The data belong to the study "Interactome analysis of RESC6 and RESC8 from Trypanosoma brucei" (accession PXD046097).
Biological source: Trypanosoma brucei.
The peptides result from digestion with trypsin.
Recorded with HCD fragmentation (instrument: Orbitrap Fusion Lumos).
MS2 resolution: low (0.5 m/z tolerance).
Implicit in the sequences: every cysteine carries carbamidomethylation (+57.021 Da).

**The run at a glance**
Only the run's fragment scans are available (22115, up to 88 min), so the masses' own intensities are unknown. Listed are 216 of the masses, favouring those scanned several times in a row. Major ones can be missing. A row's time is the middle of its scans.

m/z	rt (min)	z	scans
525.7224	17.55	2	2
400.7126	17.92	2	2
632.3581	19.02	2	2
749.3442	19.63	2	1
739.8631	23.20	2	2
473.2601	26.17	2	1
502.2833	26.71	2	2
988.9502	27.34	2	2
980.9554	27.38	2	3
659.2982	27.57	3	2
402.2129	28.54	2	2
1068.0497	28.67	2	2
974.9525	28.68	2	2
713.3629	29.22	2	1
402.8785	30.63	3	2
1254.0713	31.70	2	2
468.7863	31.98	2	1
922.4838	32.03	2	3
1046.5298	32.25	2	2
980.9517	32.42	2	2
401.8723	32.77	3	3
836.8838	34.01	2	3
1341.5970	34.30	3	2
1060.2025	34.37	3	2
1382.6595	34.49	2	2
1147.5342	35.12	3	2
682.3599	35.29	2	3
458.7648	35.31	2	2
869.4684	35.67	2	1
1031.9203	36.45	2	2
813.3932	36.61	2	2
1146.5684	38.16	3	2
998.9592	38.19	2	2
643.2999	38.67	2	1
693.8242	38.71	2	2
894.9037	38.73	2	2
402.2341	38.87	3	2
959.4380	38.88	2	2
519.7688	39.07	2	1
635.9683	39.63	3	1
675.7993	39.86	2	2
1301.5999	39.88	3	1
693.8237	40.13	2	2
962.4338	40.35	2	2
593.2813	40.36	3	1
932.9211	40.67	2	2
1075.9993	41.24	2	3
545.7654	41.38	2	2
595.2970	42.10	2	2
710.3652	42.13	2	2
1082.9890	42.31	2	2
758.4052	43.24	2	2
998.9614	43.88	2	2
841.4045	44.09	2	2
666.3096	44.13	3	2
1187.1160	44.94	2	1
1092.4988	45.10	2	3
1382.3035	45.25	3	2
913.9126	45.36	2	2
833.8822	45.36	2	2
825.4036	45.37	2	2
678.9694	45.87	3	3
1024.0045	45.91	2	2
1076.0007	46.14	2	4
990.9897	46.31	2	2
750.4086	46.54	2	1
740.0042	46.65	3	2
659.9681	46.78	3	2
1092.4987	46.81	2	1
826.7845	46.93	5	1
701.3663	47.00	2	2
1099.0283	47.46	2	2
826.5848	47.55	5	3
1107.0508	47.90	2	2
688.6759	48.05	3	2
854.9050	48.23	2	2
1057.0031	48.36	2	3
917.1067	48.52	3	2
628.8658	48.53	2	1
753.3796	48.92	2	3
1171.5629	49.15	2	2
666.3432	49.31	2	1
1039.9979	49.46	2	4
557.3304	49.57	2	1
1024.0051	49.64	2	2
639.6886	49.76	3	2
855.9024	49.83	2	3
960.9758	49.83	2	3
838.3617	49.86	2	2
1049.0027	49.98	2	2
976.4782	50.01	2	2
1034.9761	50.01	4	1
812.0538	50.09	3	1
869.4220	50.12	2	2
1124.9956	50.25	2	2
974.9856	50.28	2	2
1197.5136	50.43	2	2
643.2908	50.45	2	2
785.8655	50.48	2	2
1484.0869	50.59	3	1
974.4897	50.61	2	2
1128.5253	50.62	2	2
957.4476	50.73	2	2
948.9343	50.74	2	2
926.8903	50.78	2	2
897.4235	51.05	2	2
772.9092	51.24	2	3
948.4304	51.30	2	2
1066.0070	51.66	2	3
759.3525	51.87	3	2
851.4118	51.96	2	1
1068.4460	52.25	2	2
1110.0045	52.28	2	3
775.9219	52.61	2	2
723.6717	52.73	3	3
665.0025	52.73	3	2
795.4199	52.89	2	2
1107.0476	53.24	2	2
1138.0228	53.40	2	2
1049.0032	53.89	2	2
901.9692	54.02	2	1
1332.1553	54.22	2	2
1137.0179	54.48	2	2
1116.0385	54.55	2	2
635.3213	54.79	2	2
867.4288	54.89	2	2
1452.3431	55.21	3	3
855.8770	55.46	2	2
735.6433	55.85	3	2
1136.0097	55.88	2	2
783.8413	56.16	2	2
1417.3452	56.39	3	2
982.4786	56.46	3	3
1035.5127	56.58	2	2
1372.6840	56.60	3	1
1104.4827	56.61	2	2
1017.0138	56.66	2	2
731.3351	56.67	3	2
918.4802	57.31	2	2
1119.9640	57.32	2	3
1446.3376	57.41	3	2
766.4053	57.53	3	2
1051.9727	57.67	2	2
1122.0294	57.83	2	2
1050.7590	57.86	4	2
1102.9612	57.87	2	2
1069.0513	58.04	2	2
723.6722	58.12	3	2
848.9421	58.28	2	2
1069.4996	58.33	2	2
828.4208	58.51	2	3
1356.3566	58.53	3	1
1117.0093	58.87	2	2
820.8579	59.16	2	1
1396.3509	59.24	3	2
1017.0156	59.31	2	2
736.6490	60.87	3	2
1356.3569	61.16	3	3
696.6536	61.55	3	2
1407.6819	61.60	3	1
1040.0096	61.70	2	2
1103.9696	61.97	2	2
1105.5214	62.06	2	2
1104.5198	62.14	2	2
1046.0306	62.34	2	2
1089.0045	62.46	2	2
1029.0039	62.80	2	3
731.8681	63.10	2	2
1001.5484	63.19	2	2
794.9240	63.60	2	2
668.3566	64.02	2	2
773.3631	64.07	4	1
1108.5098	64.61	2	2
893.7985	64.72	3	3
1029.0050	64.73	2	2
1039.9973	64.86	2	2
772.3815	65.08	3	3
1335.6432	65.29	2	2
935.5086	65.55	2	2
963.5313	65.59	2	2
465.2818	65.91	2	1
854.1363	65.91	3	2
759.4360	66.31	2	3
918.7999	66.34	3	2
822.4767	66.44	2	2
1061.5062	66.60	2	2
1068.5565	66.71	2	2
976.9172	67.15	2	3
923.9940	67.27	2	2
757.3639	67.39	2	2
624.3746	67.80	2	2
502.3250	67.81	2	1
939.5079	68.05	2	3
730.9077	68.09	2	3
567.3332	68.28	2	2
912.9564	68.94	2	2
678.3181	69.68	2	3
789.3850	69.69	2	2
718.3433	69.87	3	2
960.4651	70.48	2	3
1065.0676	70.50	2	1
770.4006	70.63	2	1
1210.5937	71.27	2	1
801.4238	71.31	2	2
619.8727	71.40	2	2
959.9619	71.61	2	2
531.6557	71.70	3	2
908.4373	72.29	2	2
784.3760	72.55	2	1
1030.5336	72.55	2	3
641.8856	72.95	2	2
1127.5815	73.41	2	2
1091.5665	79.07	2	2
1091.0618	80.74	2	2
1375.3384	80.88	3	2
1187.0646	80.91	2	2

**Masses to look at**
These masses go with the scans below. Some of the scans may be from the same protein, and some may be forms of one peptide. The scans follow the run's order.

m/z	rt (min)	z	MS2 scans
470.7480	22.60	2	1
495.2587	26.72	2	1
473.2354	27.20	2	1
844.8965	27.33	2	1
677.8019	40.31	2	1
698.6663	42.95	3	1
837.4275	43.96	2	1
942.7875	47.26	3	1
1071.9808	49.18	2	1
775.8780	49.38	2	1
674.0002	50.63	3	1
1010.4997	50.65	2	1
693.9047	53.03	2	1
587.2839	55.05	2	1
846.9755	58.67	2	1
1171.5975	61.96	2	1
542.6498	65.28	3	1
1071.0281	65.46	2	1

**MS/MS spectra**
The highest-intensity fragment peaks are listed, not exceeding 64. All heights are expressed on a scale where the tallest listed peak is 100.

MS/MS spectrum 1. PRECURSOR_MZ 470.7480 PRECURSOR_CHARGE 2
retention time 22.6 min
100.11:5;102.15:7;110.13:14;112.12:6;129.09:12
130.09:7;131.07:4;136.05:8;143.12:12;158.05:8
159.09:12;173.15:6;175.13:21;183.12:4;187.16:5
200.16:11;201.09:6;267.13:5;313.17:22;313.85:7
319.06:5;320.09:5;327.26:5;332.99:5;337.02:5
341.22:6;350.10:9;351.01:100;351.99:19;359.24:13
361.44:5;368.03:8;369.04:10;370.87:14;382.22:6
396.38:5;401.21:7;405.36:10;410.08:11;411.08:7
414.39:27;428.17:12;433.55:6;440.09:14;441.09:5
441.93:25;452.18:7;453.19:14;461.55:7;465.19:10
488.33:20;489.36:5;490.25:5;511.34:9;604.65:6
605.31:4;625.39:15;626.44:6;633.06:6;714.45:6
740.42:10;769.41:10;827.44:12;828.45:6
Putative IDs:
1. LSDHEALR [high]
From: Flavoprotein monooxygenase, putative (Tb09.160.4910, Q38ER6)
Annotation: 414.39 = y(7)++, 313.17 = y(5)++, 175.13 = y(1), 488.33 = y(4), 625.39 = y(5), 370.87 = y(6)++, 110.13 = immonium H, 453.19 = b(4), 359.24 = y(3), 827.44 = y(7), 740.42 = y(6), 405.36 = y(7)-H2O++, 158.05 = y(1)-NH3, 626.44 = y(5) isotope, 173.15 = a(2), 828.45 = y(7) isotope, 341.22 = y(3)-H2O, 489.36 = y(4) isotope, 183.12 = b(2)-H2O

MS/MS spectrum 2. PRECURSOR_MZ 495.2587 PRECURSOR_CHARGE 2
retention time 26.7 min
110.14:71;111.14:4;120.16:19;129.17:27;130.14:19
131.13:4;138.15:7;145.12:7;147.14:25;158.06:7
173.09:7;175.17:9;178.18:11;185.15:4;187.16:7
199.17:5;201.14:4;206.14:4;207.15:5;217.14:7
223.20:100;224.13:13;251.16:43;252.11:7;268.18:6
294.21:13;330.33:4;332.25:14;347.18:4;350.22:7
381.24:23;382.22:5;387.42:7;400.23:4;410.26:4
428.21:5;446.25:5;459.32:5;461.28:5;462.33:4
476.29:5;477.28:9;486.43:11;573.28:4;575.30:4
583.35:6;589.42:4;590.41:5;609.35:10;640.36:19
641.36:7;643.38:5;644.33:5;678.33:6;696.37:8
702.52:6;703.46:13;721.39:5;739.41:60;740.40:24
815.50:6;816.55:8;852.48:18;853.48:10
Putative IDs:
1. HIVGSDSFK [high]
From: Retrotransposon hotspot (RHS) protein 1 (Tb927.5.295b, B2ZWB7)
Annotation: 223.20 = a(2), 739.41 = y(7), 251.16 = b(2), 129.17 = y(1)-H2O, 147.14 = y(1), 740.40 = y(7) isotope, 381.24 = y(3), 640.36 = y(6), 120.16 = immonium F, 852.48 = y(8), 332.25 = b(3)-H2O, 294.21 = y(2), 486.43 = p-H2O++, 853.48 = y(8) isotope, 609.35 = b(6), 696.37 = b(7), 350.22 = b(3), 641.36 = y(6) isotope, 583.35 = y(5), 678.33 = b(7)-H2O, 382.22 = y(3) isotope, 721.39 = y(7)-H2O, 476.29 = b(5)-H2O

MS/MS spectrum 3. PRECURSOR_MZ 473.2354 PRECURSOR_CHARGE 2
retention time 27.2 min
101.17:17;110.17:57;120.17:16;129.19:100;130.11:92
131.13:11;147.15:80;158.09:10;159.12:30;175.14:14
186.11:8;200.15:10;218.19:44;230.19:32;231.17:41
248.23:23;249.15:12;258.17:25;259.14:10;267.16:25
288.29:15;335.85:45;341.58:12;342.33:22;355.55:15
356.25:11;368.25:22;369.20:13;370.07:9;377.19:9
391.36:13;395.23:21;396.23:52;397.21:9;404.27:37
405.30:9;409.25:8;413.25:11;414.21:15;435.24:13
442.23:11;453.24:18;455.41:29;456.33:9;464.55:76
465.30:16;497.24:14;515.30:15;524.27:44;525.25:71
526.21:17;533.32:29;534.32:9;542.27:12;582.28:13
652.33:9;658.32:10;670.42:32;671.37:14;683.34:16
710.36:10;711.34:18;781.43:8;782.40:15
Putative IDs:
1. QFHEWAK [high]
From: Retrotransposon hotspot (RHS) protein 1 (Tb927.5.295b, B2ZWB7)
Annotation: 129.19 = y(1)-H2O, 147.15 = y(1), 464.55 = p-H2O++, 525.25 = b(4)-NH3, 110.17 = immonium H, 396.23 = b(3)-NH3, 335.85 = y(5)++, 218.19 = y(2), 524.27 = b(4)-H2O, 404.27 = y(3), 670.42 = y(5), 159.12 = immonium W, 533.32 = y(4), 258.17 = b(2)-H2O, 267.16 = y(4)++, 248.23 = a(2), 395.23 = b(3)-H2O, 711.34 = b(5)-NH3, 101.17 = a(1), 526.21 = b(4)-NH3 isotope, 120.17 = immonium F, 782.40 = b(6)-NH3, 515.30 = y(4)-H2O, 671.37 = y(5) isotope, 542.27 = b(4), 413.25 = b(3), 200.15 = y(2)-H2O, 710.36 = b(5)-H2O, 405.30 = y(3) isotope, 397.21 = b(3)-NH3 isotope, 652.33 = y(5)-H2O, 534.32 = y(4) isotope, 781.43 = b(6)-H2O, 409.25 = y(6)++

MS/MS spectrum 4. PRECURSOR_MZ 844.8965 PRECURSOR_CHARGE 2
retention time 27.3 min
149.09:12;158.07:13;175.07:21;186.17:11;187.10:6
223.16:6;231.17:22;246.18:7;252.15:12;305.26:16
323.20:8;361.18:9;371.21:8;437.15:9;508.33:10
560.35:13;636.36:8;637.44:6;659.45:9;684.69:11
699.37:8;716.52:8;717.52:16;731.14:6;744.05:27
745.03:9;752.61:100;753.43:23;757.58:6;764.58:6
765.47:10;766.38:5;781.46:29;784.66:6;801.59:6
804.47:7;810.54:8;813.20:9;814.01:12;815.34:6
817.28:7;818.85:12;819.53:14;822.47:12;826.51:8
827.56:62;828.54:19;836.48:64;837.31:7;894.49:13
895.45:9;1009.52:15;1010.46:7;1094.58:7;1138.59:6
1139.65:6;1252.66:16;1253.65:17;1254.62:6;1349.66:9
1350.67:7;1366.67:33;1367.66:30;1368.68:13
Putative IDs:
1. GKHNNEDEEKFWR [high]
From: Retrotransposon hotspot (RHS) protein 1 (Tb927.5.295b, B2ZWB7)
Annotation: 752.61 = y(11)++, 1366.67 = y(10), 1367.66 = y(10) isotope, 175.07 = y(1), 1252.66 = y(9), 305.26 = b(3)-H2O, 1009.52 = y(7), 894.49 = y(6), 158.07 = a(2) or y(1)-NH3, 186.17 = b(2), 508.33 = y(3), 765.47 = y(5), 1349.66 = y(10)-NH3, 437.15 = b(4), 361.18 = y(2), 895.45 = y(6) isotope, 636.36 = y(4), 323.20 = b(3), 1010.46 = y(7) isotope, 1350.67 = y(10)-NH3 isotope, 1138.59 = y(8), 1139.65 = y(8) isotope, 766.38 = y(5) isotope

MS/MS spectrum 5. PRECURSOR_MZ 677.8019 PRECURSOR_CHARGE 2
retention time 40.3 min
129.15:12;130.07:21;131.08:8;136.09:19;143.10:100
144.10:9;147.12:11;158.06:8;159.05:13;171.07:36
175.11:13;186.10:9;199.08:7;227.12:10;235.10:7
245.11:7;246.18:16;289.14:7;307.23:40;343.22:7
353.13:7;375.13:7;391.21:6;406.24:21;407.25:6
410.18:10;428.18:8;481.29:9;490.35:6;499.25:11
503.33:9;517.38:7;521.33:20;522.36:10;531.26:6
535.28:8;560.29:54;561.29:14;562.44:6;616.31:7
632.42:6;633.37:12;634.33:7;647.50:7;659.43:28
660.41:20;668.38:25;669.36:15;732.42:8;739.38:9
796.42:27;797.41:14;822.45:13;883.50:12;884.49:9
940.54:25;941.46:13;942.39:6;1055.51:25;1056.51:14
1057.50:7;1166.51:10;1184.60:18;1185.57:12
Putative IDs:
1. GIEDGSGAFDVCK [high]
From: Uncharacterized protein (Tb10.70.1450, Q38B49)
Annotation: 143.10 = a(2), 307.23 = y(2), 171.07 = b(2), 796.42 = y(7), 1055.51 = y(10), 668.38 = y(5), 940.54 = y(9), 130.07 = y(1)-NH3, 406.24 = y(3), 521.33 = y(4), 1184.60 = y(11), 797.41 = y(7) isotope, 1056.51 = y(10) isotope, 941.46 = y(9) isotope, 1185.57 = y(11) isotope, 883.50 = y(8), 129.15 = y(1)-H2O, 147.12 = y(1), 1166.51 = y(11)-H2O, 503.33 = y(4)-H2O, 884.49 = y(8) isotope, 739.38 = y(6), 616.31 = b(7), 289.14 = y(2)-H2O, 531.26 = a(6), 407.25 = y(3) isotope

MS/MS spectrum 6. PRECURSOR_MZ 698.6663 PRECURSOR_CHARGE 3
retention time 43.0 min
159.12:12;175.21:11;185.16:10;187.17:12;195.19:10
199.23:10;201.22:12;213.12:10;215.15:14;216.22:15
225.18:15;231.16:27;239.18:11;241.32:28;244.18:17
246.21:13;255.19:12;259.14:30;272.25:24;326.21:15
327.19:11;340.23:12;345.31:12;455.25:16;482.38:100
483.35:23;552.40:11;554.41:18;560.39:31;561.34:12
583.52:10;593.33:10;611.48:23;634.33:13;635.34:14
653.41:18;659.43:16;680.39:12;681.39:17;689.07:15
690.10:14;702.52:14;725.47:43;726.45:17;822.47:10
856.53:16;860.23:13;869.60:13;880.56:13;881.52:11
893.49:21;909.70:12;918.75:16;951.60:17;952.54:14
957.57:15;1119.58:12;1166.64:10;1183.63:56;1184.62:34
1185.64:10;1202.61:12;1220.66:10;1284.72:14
Putative IDs:
1. EEVDISHTPETMNEPLPR [high]
From: Retrotransposon hotspot (RHS) protein 1 (Tb927.5.295b, B2ZWB7)
Annotation: 482.38 = y(4), 1183.63 = y(10), 725.47 = y(6), 1184.62 = y(10) isotope, 560.39 = b(10)-H2O++, 259.14 = b(2), 231.16 = a(2), 272.25 = y(2), 611.48 = y(5), 483.35 = y(4) isotope, 893.49 = b(8)-H2O, 726.45 = y(6) isotope, 951.60 = b(17)-H2O++, 455.25 = b(4)-H2O, 856.53 = y(7), 918.75 = y(16)++, 957.57 = y(8), 1284.72 = y(11), 702.52 = y(12)-H2O++, 255.19 = y(2)-NH3, 1119.58 = b(10)-H2O, 909.70 = y(16)-H2O++, 340.23 = b(3)-H2O, 175.21 = y(1), 1166.64 = y(10)-NH3, 583.52 = y(10)-H2O++

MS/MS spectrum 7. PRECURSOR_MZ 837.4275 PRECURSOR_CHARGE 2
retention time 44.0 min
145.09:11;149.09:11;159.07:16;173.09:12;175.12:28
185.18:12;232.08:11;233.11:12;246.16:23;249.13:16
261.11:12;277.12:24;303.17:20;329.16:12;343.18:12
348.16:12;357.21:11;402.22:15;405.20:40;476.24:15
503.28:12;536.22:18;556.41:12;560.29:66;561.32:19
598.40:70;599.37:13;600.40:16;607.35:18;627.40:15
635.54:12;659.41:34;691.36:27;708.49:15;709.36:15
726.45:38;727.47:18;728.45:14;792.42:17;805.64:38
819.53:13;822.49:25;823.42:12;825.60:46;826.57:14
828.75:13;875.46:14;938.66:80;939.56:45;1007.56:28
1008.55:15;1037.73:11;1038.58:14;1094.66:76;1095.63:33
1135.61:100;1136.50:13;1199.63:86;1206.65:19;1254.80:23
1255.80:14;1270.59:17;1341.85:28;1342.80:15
Putative IDs:
1. TACSCGVLVQPVVAGR [high]
From: Uncharacterized protein (Tb06.5F5.20, Q583S1)
Annotation: 938.66 = y(9), 1094.66 = y(11), 598.40 = y(6), 825.60 = y(8), 939.56 = y(9) isotope, 726.45 = y(7), 1095.63 = y(11) isotope, 175.12 = y(1), 1341.85 = y(13), 1254.80 = y(12), 303.17 = y(3), 727.47 = y(7) isotope, 402.22 = b(4)-H2O or y(4), 708.49 = y(7)-H2O, 1342.80 = y(13) isotope, 826.57 = y(8) isotope, 1255.80 = y(12) isotope, 599.37 = y(6) isotope, 828.75 = p-H2O++, 173.09 = b(2), 145.09 = a(2), 1037.73 = y(10), 232.08 = y(2)

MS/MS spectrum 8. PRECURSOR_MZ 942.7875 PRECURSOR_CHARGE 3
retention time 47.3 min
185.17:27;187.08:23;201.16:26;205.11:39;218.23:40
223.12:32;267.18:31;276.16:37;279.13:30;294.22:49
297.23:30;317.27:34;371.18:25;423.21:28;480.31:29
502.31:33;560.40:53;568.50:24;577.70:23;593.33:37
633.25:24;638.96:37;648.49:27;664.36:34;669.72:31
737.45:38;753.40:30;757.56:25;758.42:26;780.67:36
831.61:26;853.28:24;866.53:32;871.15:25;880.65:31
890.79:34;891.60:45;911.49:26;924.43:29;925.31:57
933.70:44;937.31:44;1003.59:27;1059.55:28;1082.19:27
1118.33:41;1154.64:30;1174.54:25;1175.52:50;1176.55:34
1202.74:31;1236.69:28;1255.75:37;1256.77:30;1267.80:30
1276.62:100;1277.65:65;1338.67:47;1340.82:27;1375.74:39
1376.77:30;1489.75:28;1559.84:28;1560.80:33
Putative IDs:
1. GVHEGLACQDSIALVTGDHEGAYEVAK [high]
From: Uncharacterized protein (Tb06.5F5.20, Q583S1)
Annotation: 1276.62 = y(12), 1277.65 = y(12) isotope, 1175.52 = y(11), 294.22 = b(3), 1338.67 = b(13), 218.23 = y(2), 1375.74 = y(13), 737.45 = y(7), 638.96 = y(12)++, 276.16 = b(3)-H2O, 1255.75 = b(24)++, 593.33 = b(6), 780.67 = y(15)++, 317.27 = y(3), 1176.55 = y(11) isotope, 664.36 = b(7), 890.79 = y(25)+++, 1560.80 = y(15) isotope, 502.31 = y(9)++, 866.53 = y(8), 880.65 = y(17)++, 1202.74 = y(23)++, 669.72 = b(13)++, 1154.64 = b(11), 297.23 = b(6)++, 1376.77 = y(13) isotope, 480.31 = b(5), 1559.84 = y(15), 423.21 = b(4), 1340.82 = b(26)++, 1003.59 = y(9), 1082.19 = y(20)++, 201.16 = y(2)-NH3, 1174.54 = y(22)++, 577.70 = b(11)++

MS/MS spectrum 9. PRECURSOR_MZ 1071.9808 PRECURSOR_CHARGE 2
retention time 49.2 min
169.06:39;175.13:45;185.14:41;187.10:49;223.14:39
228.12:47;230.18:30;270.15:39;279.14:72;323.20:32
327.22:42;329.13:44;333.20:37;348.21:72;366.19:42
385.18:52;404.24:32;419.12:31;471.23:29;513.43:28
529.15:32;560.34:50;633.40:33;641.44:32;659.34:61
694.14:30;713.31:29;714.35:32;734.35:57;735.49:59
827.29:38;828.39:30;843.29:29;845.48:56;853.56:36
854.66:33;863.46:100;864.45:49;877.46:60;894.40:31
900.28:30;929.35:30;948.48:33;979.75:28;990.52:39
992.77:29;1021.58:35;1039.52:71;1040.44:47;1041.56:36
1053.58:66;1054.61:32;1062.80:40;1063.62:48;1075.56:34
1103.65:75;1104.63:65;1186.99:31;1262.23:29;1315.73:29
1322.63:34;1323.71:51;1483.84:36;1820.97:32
Putative IDs:
1. AEFREEDLIPDNSCFGDK picked at isotope +1 [fairly high]
From: 60Kd inner membrane protein (Tb09.211.1580, Q38DZ8)
Annotation: 1103.65 = b(9), 348.21 = b(3), 1039.52 = y(9), 1104.63 = b(9) isotope, 877.46 = b(7), 1040.44 = y(9) isotope, 1062.80 = p-H2O++, 990.52 = b(8), 827.29 = y(7), 633.40 = b(5), 1315.73 = b(11), 713.31 = y(6)

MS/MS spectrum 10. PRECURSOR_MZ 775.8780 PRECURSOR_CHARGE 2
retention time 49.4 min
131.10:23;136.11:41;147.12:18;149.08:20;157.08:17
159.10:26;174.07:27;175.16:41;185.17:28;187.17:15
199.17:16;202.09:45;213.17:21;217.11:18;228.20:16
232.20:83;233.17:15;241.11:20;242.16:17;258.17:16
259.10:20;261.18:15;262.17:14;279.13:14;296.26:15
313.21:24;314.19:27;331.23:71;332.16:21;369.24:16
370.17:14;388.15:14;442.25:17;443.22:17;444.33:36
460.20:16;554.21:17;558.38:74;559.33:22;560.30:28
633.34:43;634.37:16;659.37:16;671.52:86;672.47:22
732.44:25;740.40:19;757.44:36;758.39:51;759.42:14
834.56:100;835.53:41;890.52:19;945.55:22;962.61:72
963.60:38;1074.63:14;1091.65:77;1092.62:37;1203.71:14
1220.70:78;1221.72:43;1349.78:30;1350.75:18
Putative IDs:
1. NSEEEQYLNLVGR [high]
From: Bifunctional dihydrofolate reductase-thymidylate synthase (Q27783)
Annotation: 834.56 = y(7), 671.52 = y(6), 232.20 = y(2), 1220.70 = y(10), 1091.65 = y(9), 558.38 = y(5), 962.61 = y(8), 331.23 = y(3) or b(3), 202.09 = b(2), 1221.72 = y(10) isotope, 136.11 = immonium Y, 835.53 = y(7) isotope, 175.16 = y(1), 963.60 = y(8) isotope, 1092.62 = y(9) isotope, 444.33 = y(4), 1349.78 = y(11), 185.17 = b(2)-NH3, 314.19 = b(3)-NH3, 174.07 = a(2), 313.21 = b(3)-H2O, 672.47 = y(6) isotope, 945.55 = y(8)-NH3, 559.33 = y(5) isotope, 1350.75 = y(11) isotope, 442.25 = b(4)-H2O, 460.20 = b(4), 1203.71 = y(10)-NH3, 1074.63 = y(9)-NH3

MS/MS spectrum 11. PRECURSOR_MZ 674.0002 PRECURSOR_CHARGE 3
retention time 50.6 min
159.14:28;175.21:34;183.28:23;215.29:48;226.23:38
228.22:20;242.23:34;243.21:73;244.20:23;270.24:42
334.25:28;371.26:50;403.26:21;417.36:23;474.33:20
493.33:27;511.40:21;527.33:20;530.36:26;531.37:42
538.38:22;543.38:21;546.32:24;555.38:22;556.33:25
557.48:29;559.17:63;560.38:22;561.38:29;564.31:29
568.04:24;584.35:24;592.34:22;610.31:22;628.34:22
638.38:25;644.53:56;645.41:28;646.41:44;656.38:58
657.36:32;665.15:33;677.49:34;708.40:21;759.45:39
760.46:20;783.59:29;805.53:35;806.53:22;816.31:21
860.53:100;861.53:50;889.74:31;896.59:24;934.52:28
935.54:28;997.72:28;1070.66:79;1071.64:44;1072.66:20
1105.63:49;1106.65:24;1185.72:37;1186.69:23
Putative IDs:
1. NQFDAMKDPITDIQVER [high]
From: Retrotransposon hotspot (RHS) protein 1 (Tb927.5.295b, B2ZWB7)
Annotation: 860.53 = y(7), 1070.66 = y(9), 243.21 = b(2), 644.53 = y(5), 861.53 = y(7) isotope, 215.29 = a(2), 1071.64 = y(9) isotope, 531.37 = y(4), 759.45 = y(6), 1185.72 = y(10), 175.21 = y(1), 889.74 = y(15)++, 645.41 = y(5) isotope, 584.35 = y(10)-H2O++, 1186.69 = y(10) isotope, 403.26 = y(3), 816.31 = y(14)++, 760.46 = y(6) isotope

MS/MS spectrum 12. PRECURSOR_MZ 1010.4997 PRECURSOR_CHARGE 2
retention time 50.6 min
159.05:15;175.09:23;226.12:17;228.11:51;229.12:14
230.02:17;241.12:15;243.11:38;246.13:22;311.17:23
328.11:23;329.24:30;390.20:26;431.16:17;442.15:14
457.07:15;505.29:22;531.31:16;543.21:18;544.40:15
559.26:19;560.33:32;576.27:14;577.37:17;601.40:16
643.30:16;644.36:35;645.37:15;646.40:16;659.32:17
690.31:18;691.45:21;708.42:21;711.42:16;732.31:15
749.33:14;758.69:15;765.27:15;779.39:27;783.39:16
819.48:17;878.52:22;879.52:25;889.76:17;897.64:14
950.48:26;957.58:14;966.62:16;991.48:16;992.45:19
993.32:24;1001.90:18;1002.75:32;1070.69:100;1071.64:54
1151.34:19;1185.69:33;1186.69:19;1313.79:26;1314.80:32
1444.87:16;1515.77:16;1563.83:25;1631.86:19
Same neutral mass as scan 11, in a different charge state and at about the same time. Shared peaks include that scan's b(2), y(1), y(4), y(5), y(9), y(10) and y(15)++.
Putative IDs:
1. NQFDAMKDPITDIQVER [high]
From: Retrotransposon hotspot (RHS) protein 1 (Tb927.5.295b, B2ZWB7)
Annotation: 1070.69 = y(9), 1071.64 = y(9) isotope, 243.11 = b(2), 644.36 = y(5), 1185.69 = y(10), 1313.79 = y(11), 950.48 = b(8), 390.20 = b(3), 175.09 = y(1), 505.29 = b(4), 1186.69 = y(10) isotope, 559.26 = b(5)-NH3, 690.31 = b(6)-NH3, 889.76 = y(15)++, 226.12 = b(2)-NH3, 531.31 = y(4), 1515.77 = y(13), 1444.87 = y(12), 758.69 = y(13)++, 645.37 = y(5) isotope, 576.27 = b(5)

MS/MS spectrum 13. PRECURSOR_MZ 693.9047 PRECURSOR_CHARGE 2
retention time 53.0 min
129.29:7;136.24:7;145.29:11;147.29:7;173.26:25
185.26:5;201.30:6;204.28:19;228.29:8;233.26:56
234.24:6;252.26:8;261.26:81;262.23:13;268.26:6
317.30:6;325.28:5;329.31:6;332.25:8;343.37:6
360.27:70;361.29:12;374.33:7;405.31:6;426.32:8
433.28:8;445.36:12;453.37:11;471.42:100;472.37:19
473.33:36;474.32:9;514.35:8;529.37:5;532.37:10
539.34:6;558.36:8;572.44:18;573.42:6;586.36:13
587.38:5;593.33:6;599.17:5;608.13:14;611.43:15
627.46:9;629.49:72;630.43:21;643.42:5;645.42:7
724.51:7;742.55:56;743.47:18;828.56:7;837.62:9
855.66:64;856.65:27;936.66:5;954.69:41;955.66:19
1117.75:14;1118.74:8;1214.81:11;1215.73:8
Putative IDs:
1. ATPYVLIGTPGIGK [high]
From: Retrotransposon hotspot (RHS) protein 1 (Tb927.5.295b, B2ZWB7)
Annotation: 471.42 = y(5), 629.49 = y(7), 855.66 = y(9), 742.55 = y(8), 954.69 = y(10), 856.65 = y(9) isotope, 173.26 = b(2), 630.43 = y(7) isotope, 955.66 = y(10) isotope, 204.28 = y(2), 472.37 = y(5) isotope, 743.47 = y(8) isotope, 572.44 = y(6), 611.43 = y(7)-H2O, 608.13 = y(12)++, 1117.75 = y(11), 453.37 = y(5)-H2O, 145.29 = a(2), 1214.81 = y(12), 532.37 = b(5), 627.46 = b(6)-H2O, 837.62 = y(9)-H2O, 514.35 = b(5)-H2O, 1215.73 = y(12) isotope, 252.26 = b(3)-H2O, 433.28 = b(4), 1118.74 = y(11) isotope, 724.51 = y(8)-H2O, 645.42 = b(6), 147.29 = y(1), 374.33 = y(4), 136.24 = immonium Y, 129.29 = y(1)-H2O, 317.30 = y(3), 573.42 = y(6) isotope, 405.31 = a(4), 936.66 = y(10)-H2O

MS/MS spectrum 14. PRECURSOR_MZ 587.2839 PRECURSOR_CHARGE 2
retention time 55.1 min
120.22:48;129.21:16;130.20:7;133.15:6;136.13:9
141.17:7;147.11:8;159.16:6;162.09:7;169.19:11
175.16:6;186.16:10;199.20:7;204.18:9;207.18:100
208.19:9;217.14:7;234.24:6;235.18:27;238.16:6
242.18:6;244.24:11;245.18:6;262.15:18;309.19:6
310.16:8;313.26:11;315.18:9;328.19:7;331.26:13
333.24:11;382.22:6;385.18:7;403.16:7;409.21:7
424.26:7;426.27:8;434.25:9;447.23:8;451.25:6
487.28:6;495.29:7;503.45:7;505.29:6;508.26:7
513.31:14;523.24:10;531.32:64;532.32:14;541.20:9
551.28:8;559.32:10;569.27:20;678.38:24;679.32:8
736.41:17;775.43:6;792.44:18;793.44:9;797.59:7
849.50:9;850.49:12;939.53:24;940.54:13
Putative IDs:
1. SFFNFPTEGK [high]
From: 60Kd inner membrane protein (Tb09.211.1580, Q38DZ8)
Annotation: 207.18 = a(2), 531.32 = y(5), 120.22 = immonium F, 235.18 = b(2), 678.38 = y(6), 939.53 = y(8), 792.44 = y(7), 129.21 = y(1)-H2O, 532.32 = y(5) isotope, 513.31 = y(5)-H2O, 940.54 = y(8) isotope, 333.24 = y(3), 186.16 = y(2)-H2O, 204.18 = y(2), 315.18 = y(3)-H2O, 793.44 = y(7) isotope, 434.25 = y(4), 147.11 = y(1), 679.32 = y(6) isotope, 217.14 = b(2)-H2O, 775.43 = y(7)-NH3, 382.22 = b(3)

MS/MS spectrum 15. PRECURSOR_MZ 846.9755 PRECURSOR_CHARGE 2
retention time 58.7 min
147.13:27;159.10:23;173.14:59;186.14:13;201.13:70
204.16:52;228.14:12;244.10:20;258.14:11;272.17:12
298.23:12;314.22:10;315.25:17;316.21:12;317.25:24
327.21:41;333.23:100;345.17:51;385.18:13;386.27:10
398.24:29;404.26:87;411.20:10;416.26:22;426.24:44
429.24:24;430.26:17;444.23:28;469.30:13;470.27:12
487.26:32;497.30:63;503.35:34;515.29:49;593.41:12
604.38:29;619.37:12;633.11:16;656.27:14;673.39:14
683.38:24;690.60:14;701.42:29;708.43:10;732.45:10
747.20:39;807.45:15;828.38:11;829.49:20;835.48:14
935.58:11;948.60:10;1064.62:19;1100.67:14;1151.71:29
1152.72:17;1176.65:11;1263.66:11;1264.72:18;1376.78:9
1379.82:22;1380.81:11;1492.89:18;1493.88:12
Putative IDs:
1. TVIDLSEKVN[+0.9840]YLIGK [high]
From: Retrotransposon hotspot (RHS) protein 1 (Tb927.5.295b, B2ZWB7)
Annotation: 404.26 = y(7)++, 201.13 = b(2), 173.14 = a(2), 204.16 = y(2), 747.20 = y(13)++, 1151.71 = y(10), 147.13 = y(1), 429.24 = b(4), 317.25 = y(3), 1379.82 = y(12), 1064.62 = y(9), 1264.72 = y(11), 1492.89 = y(13), 1152.72 = y(10) isotope, 633.11 = y(11)++, 807.45 = y(7), 690.60 = y(12)++, 1100.67 = b(10), 186.14 = y(2)-H2O, 593.41 = y(5), 1493.88 = y(13) isotope, 1263.66 = b(11), 935.58 = y(8), 1380.81 = y(12) isotope, 708.43 = y(6), 411.20 = b(4)-H2O, 314.22 = b(3), 1376.78 = b(12)

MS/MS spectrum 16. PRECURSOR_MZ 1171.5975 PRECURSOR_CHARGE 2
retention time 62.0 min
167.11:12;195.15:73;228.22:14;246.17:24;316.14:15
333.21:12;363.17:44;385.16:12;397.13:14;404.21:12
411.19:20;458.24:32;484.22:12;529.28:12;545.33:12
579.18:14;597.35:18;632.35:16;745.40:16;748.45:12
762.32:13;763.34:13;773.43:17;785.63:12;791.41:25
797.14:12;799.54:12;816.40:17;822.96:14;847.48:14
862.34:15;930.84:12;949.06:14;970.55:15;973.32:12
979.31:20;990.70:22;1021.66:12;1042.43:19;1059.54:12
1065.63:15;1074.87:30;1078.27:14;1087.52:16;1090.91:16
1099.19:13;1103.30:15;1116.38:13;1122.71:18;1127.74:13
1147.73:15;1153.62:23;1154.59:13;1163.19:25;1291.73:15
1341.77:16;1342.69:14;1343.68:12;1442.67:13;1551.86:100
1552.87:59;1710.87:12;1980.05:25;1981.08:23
Putative IDs:
1. GHPAPMSLPYGFTGIALSSPDVK [high]
From: Retrotransposon hotspot (RHS) protein 1 (Tb927.5.295b, B2ZWB7)
Annotation: 1551.86 = y(15), 195.15 = b(2), 1552.87 = y(15) isotope, 363.17 = b(4), 458.24 = y(4), 1980.05 = y(19), 791.41 = b(8), 246.17 = y(2), 1981.08 = y(19) isotope, 990.70 = y(19)++, 816.40 = y(8), 773.43 = b(8)-H2O, 1087.52 = y(11), 745.40 = y(7), 632.35 = y(6), 1291.73 = y(13), 228.22 = y(2)-H2O, 763.34 = a(8), 799.54 = b(16)++ or y(8)-NH3, 167.11 = a(2), 1710.87 = b(17), 545.33 = y(5)

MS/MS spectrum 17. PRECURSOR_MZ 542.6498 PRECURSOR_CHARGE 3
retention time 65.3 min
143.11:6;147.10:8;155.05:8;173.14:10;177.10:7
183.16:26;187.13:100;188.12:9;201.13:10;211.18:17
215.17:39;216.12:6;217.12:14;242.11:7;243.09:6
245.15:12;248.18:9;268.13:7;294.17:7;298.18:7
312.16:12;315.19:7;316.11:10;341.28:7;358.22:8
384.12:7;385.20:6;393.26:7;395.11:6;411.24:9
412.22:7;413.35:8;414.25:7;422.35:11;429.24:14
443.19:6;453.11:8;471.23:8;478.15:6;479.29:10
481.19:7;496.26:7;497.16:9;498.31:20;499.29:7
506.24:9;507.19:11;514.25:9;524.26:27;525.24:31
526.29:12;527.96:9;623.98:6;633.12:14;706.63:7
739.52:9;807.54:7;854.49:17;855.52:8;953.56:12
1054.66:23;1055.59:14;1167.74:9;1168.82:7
Putative IDs:
1. TLFPLTVDLQHLTK [high]
From: Uncharacterized protein (Tb11.01.3190, Q383E0)
Annotation: 187.13 = a(2), 215.17 = b(2), 1054.66 = y(9), 498.31 = y(4), 854.49 = y(7), 1055.59 = y(9) isotope, 633.12 = y(11)++, 953.56 = y(8), 422.35 = y(11)+++, 1167.74 = y(10), 248.18 = y(2), 527.96 = y(9)++, 739.52 = y(6), 855.52 = y(7) isotope, 147.10 = y(1), 1168.82 = y(10) isotope, 706.63 = y(12)++, 499.29 = y(4) isotope, 623.98 = y(11)-H2O++

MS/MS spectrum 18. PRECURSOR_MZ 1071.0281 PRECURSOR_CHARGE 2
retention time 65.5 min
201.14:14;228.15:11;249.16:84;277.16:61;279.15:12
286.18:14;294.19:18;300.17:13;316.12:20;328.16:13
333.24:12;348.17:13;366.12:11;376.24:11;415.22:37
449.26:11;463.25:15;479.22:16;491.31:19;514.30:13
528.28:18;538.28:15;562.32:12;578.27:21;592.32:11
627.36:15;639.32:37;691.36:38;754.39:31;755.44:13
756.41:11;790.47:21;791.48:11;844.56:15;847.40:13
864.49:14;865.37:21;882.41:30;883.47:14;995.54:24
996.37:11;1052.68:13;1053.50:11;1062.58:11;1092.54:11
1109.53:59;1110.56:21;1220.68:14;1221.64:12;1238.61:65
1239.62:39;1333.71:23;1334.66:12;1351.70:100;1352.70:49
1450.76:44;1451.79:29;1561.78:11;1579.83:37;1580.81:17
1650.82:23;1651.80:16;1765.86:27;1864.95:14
Putative IDs:
1. YIVDAEVLENIQDTDEFK [fairly high]
From: Retrotransposon hotspot (RHS) protein 1 (Tb927.5.295b, B2ZWB7)
Annotation: 1351.70 = y(11), 249.16 = a(2), 1238.61 = y(10), 277.16 = b(2), 1109.53 = y(9), 1352.70 = y(11) isotope, 1450.76 = y(12), 1239.62 = y(10) isotope, 691.36 = b(6), 1579.83 = y(13), 639.32 = y(5), 754.39 = y(6), 882.41 = y(7), 1451.79 = y(12) isotope, 1765.86 = y(15), 995.54 = y(8), 1650.82 = y(14), 1333.71 = y(11)-H2O, 790.47 = b(7), 1110.56 = y(9) isotope, 865.37 = y(7)-NH3, 491.31 = b(4), 294.19 = y(2), 1580.81 = y(13) isotope, 1651.80 = y(14) isotope, 538.28 = y(4), 463.25 = a(4), 1220.68 = y(10)-H2O, 1864.95 = y(16), 864.49 = y(7)-H2O, 348.17 = a(3), 755.44 = y(6) isotope, 562.32 = b(5), 1221.64 = y(10)-H2O isotope, 1561.78 = y(13)-H2O, 996.37 = y(8) isotope, 376.24 = b(3), 1092.54 = y(9)-NH3, 791.48 = b(7) isotope

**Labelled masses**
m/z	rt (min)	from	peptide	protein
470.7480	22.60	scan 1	LSDHEALR	Flavoprotein monooxygenase, putative (Q38ER6)
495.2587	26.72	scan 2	HIVGSDSFK	Tb927.5.295b
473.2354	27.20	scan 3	QFHEWAK	Tb927.5.295b
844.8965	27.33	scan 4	GKHNNEDEEKFWR	Tb927.5.295b
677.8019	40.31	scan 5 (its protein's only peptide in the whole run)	GIEDGSGAFDVCK	Uncharacterized protein (Q38B49) (rests on one peptide)
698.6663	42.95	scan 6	EEVDISHTPETMNEPLPR	Tb927.5.295b
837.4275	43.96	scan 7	TACSCGVLVQPVVAGR	Tb06.5F5.20
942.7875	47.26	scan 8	GVHEGLACQDSIALVTGDHEGAYEVAK	Tb06.5F5.20
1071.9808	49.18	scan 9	AEFREEDLIPDNSCFGDK picked at isotope +1	60Kd inner membrane protein (Q38DZ8)
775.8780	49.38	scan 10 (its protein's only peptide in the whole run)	NSEEEQYLNLVGR	Bifunctional dihydrofolate reductase-thymidylate synthase (Q27783) (rests on one peptide)
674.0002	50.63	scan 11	NQFDAMKDPITDIQVER	Tb927.5.295b
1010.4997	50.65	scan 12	NQFDAMKDPITDIQVER	Tb927.5.295b
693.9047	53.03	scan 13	ATPYVLIGTPGIGK	Tb927.5.295b
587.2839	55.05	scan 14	SFFNFPTEGK	60Kd inner membrane protein (Q38DZ8)
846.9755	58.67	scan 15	TVIDLSEKVN[+0.9840]YLIGK	Tb927.5.295b
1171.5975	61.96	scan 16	GHPAPMSLPYGFTGIALSSPDVK	Tb927.5.295b
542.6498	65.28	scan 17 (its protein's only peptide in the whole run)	TLFPLTVDLQHLTK	Uncharacterized protein (Q383E0) (rests on one peptide)
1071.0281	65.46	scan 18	YIVDAEVLENIQDTDEFK	Tb927.5.295b

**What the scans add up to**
- Scans 2, 3, 4, 6, 11, 12, 13, 15, 16 and 18: 9 peptides of Retrotransposon hotspot (RHS) protein 1 (Tb927.5.295b, B2ZWB7). These scans cover residues 111-128, 132-146, 238-255, 327-340, 422-451, 514-539 and 778-790 of its 829 residues.
- Scans 7 and 8: 2 peptides of Uncharacterized protein (Tb06.5F5.20, Q583S1). These scans cover residues 264-279 and 310-336 of its 439 residues.
- Scans 9 and 14: 2 peptides of 60Kd inner membrane protein (Tb09.211.1580, Q38DZ8). These scans cover residues 285-294 and 387-404 of its 424 residues.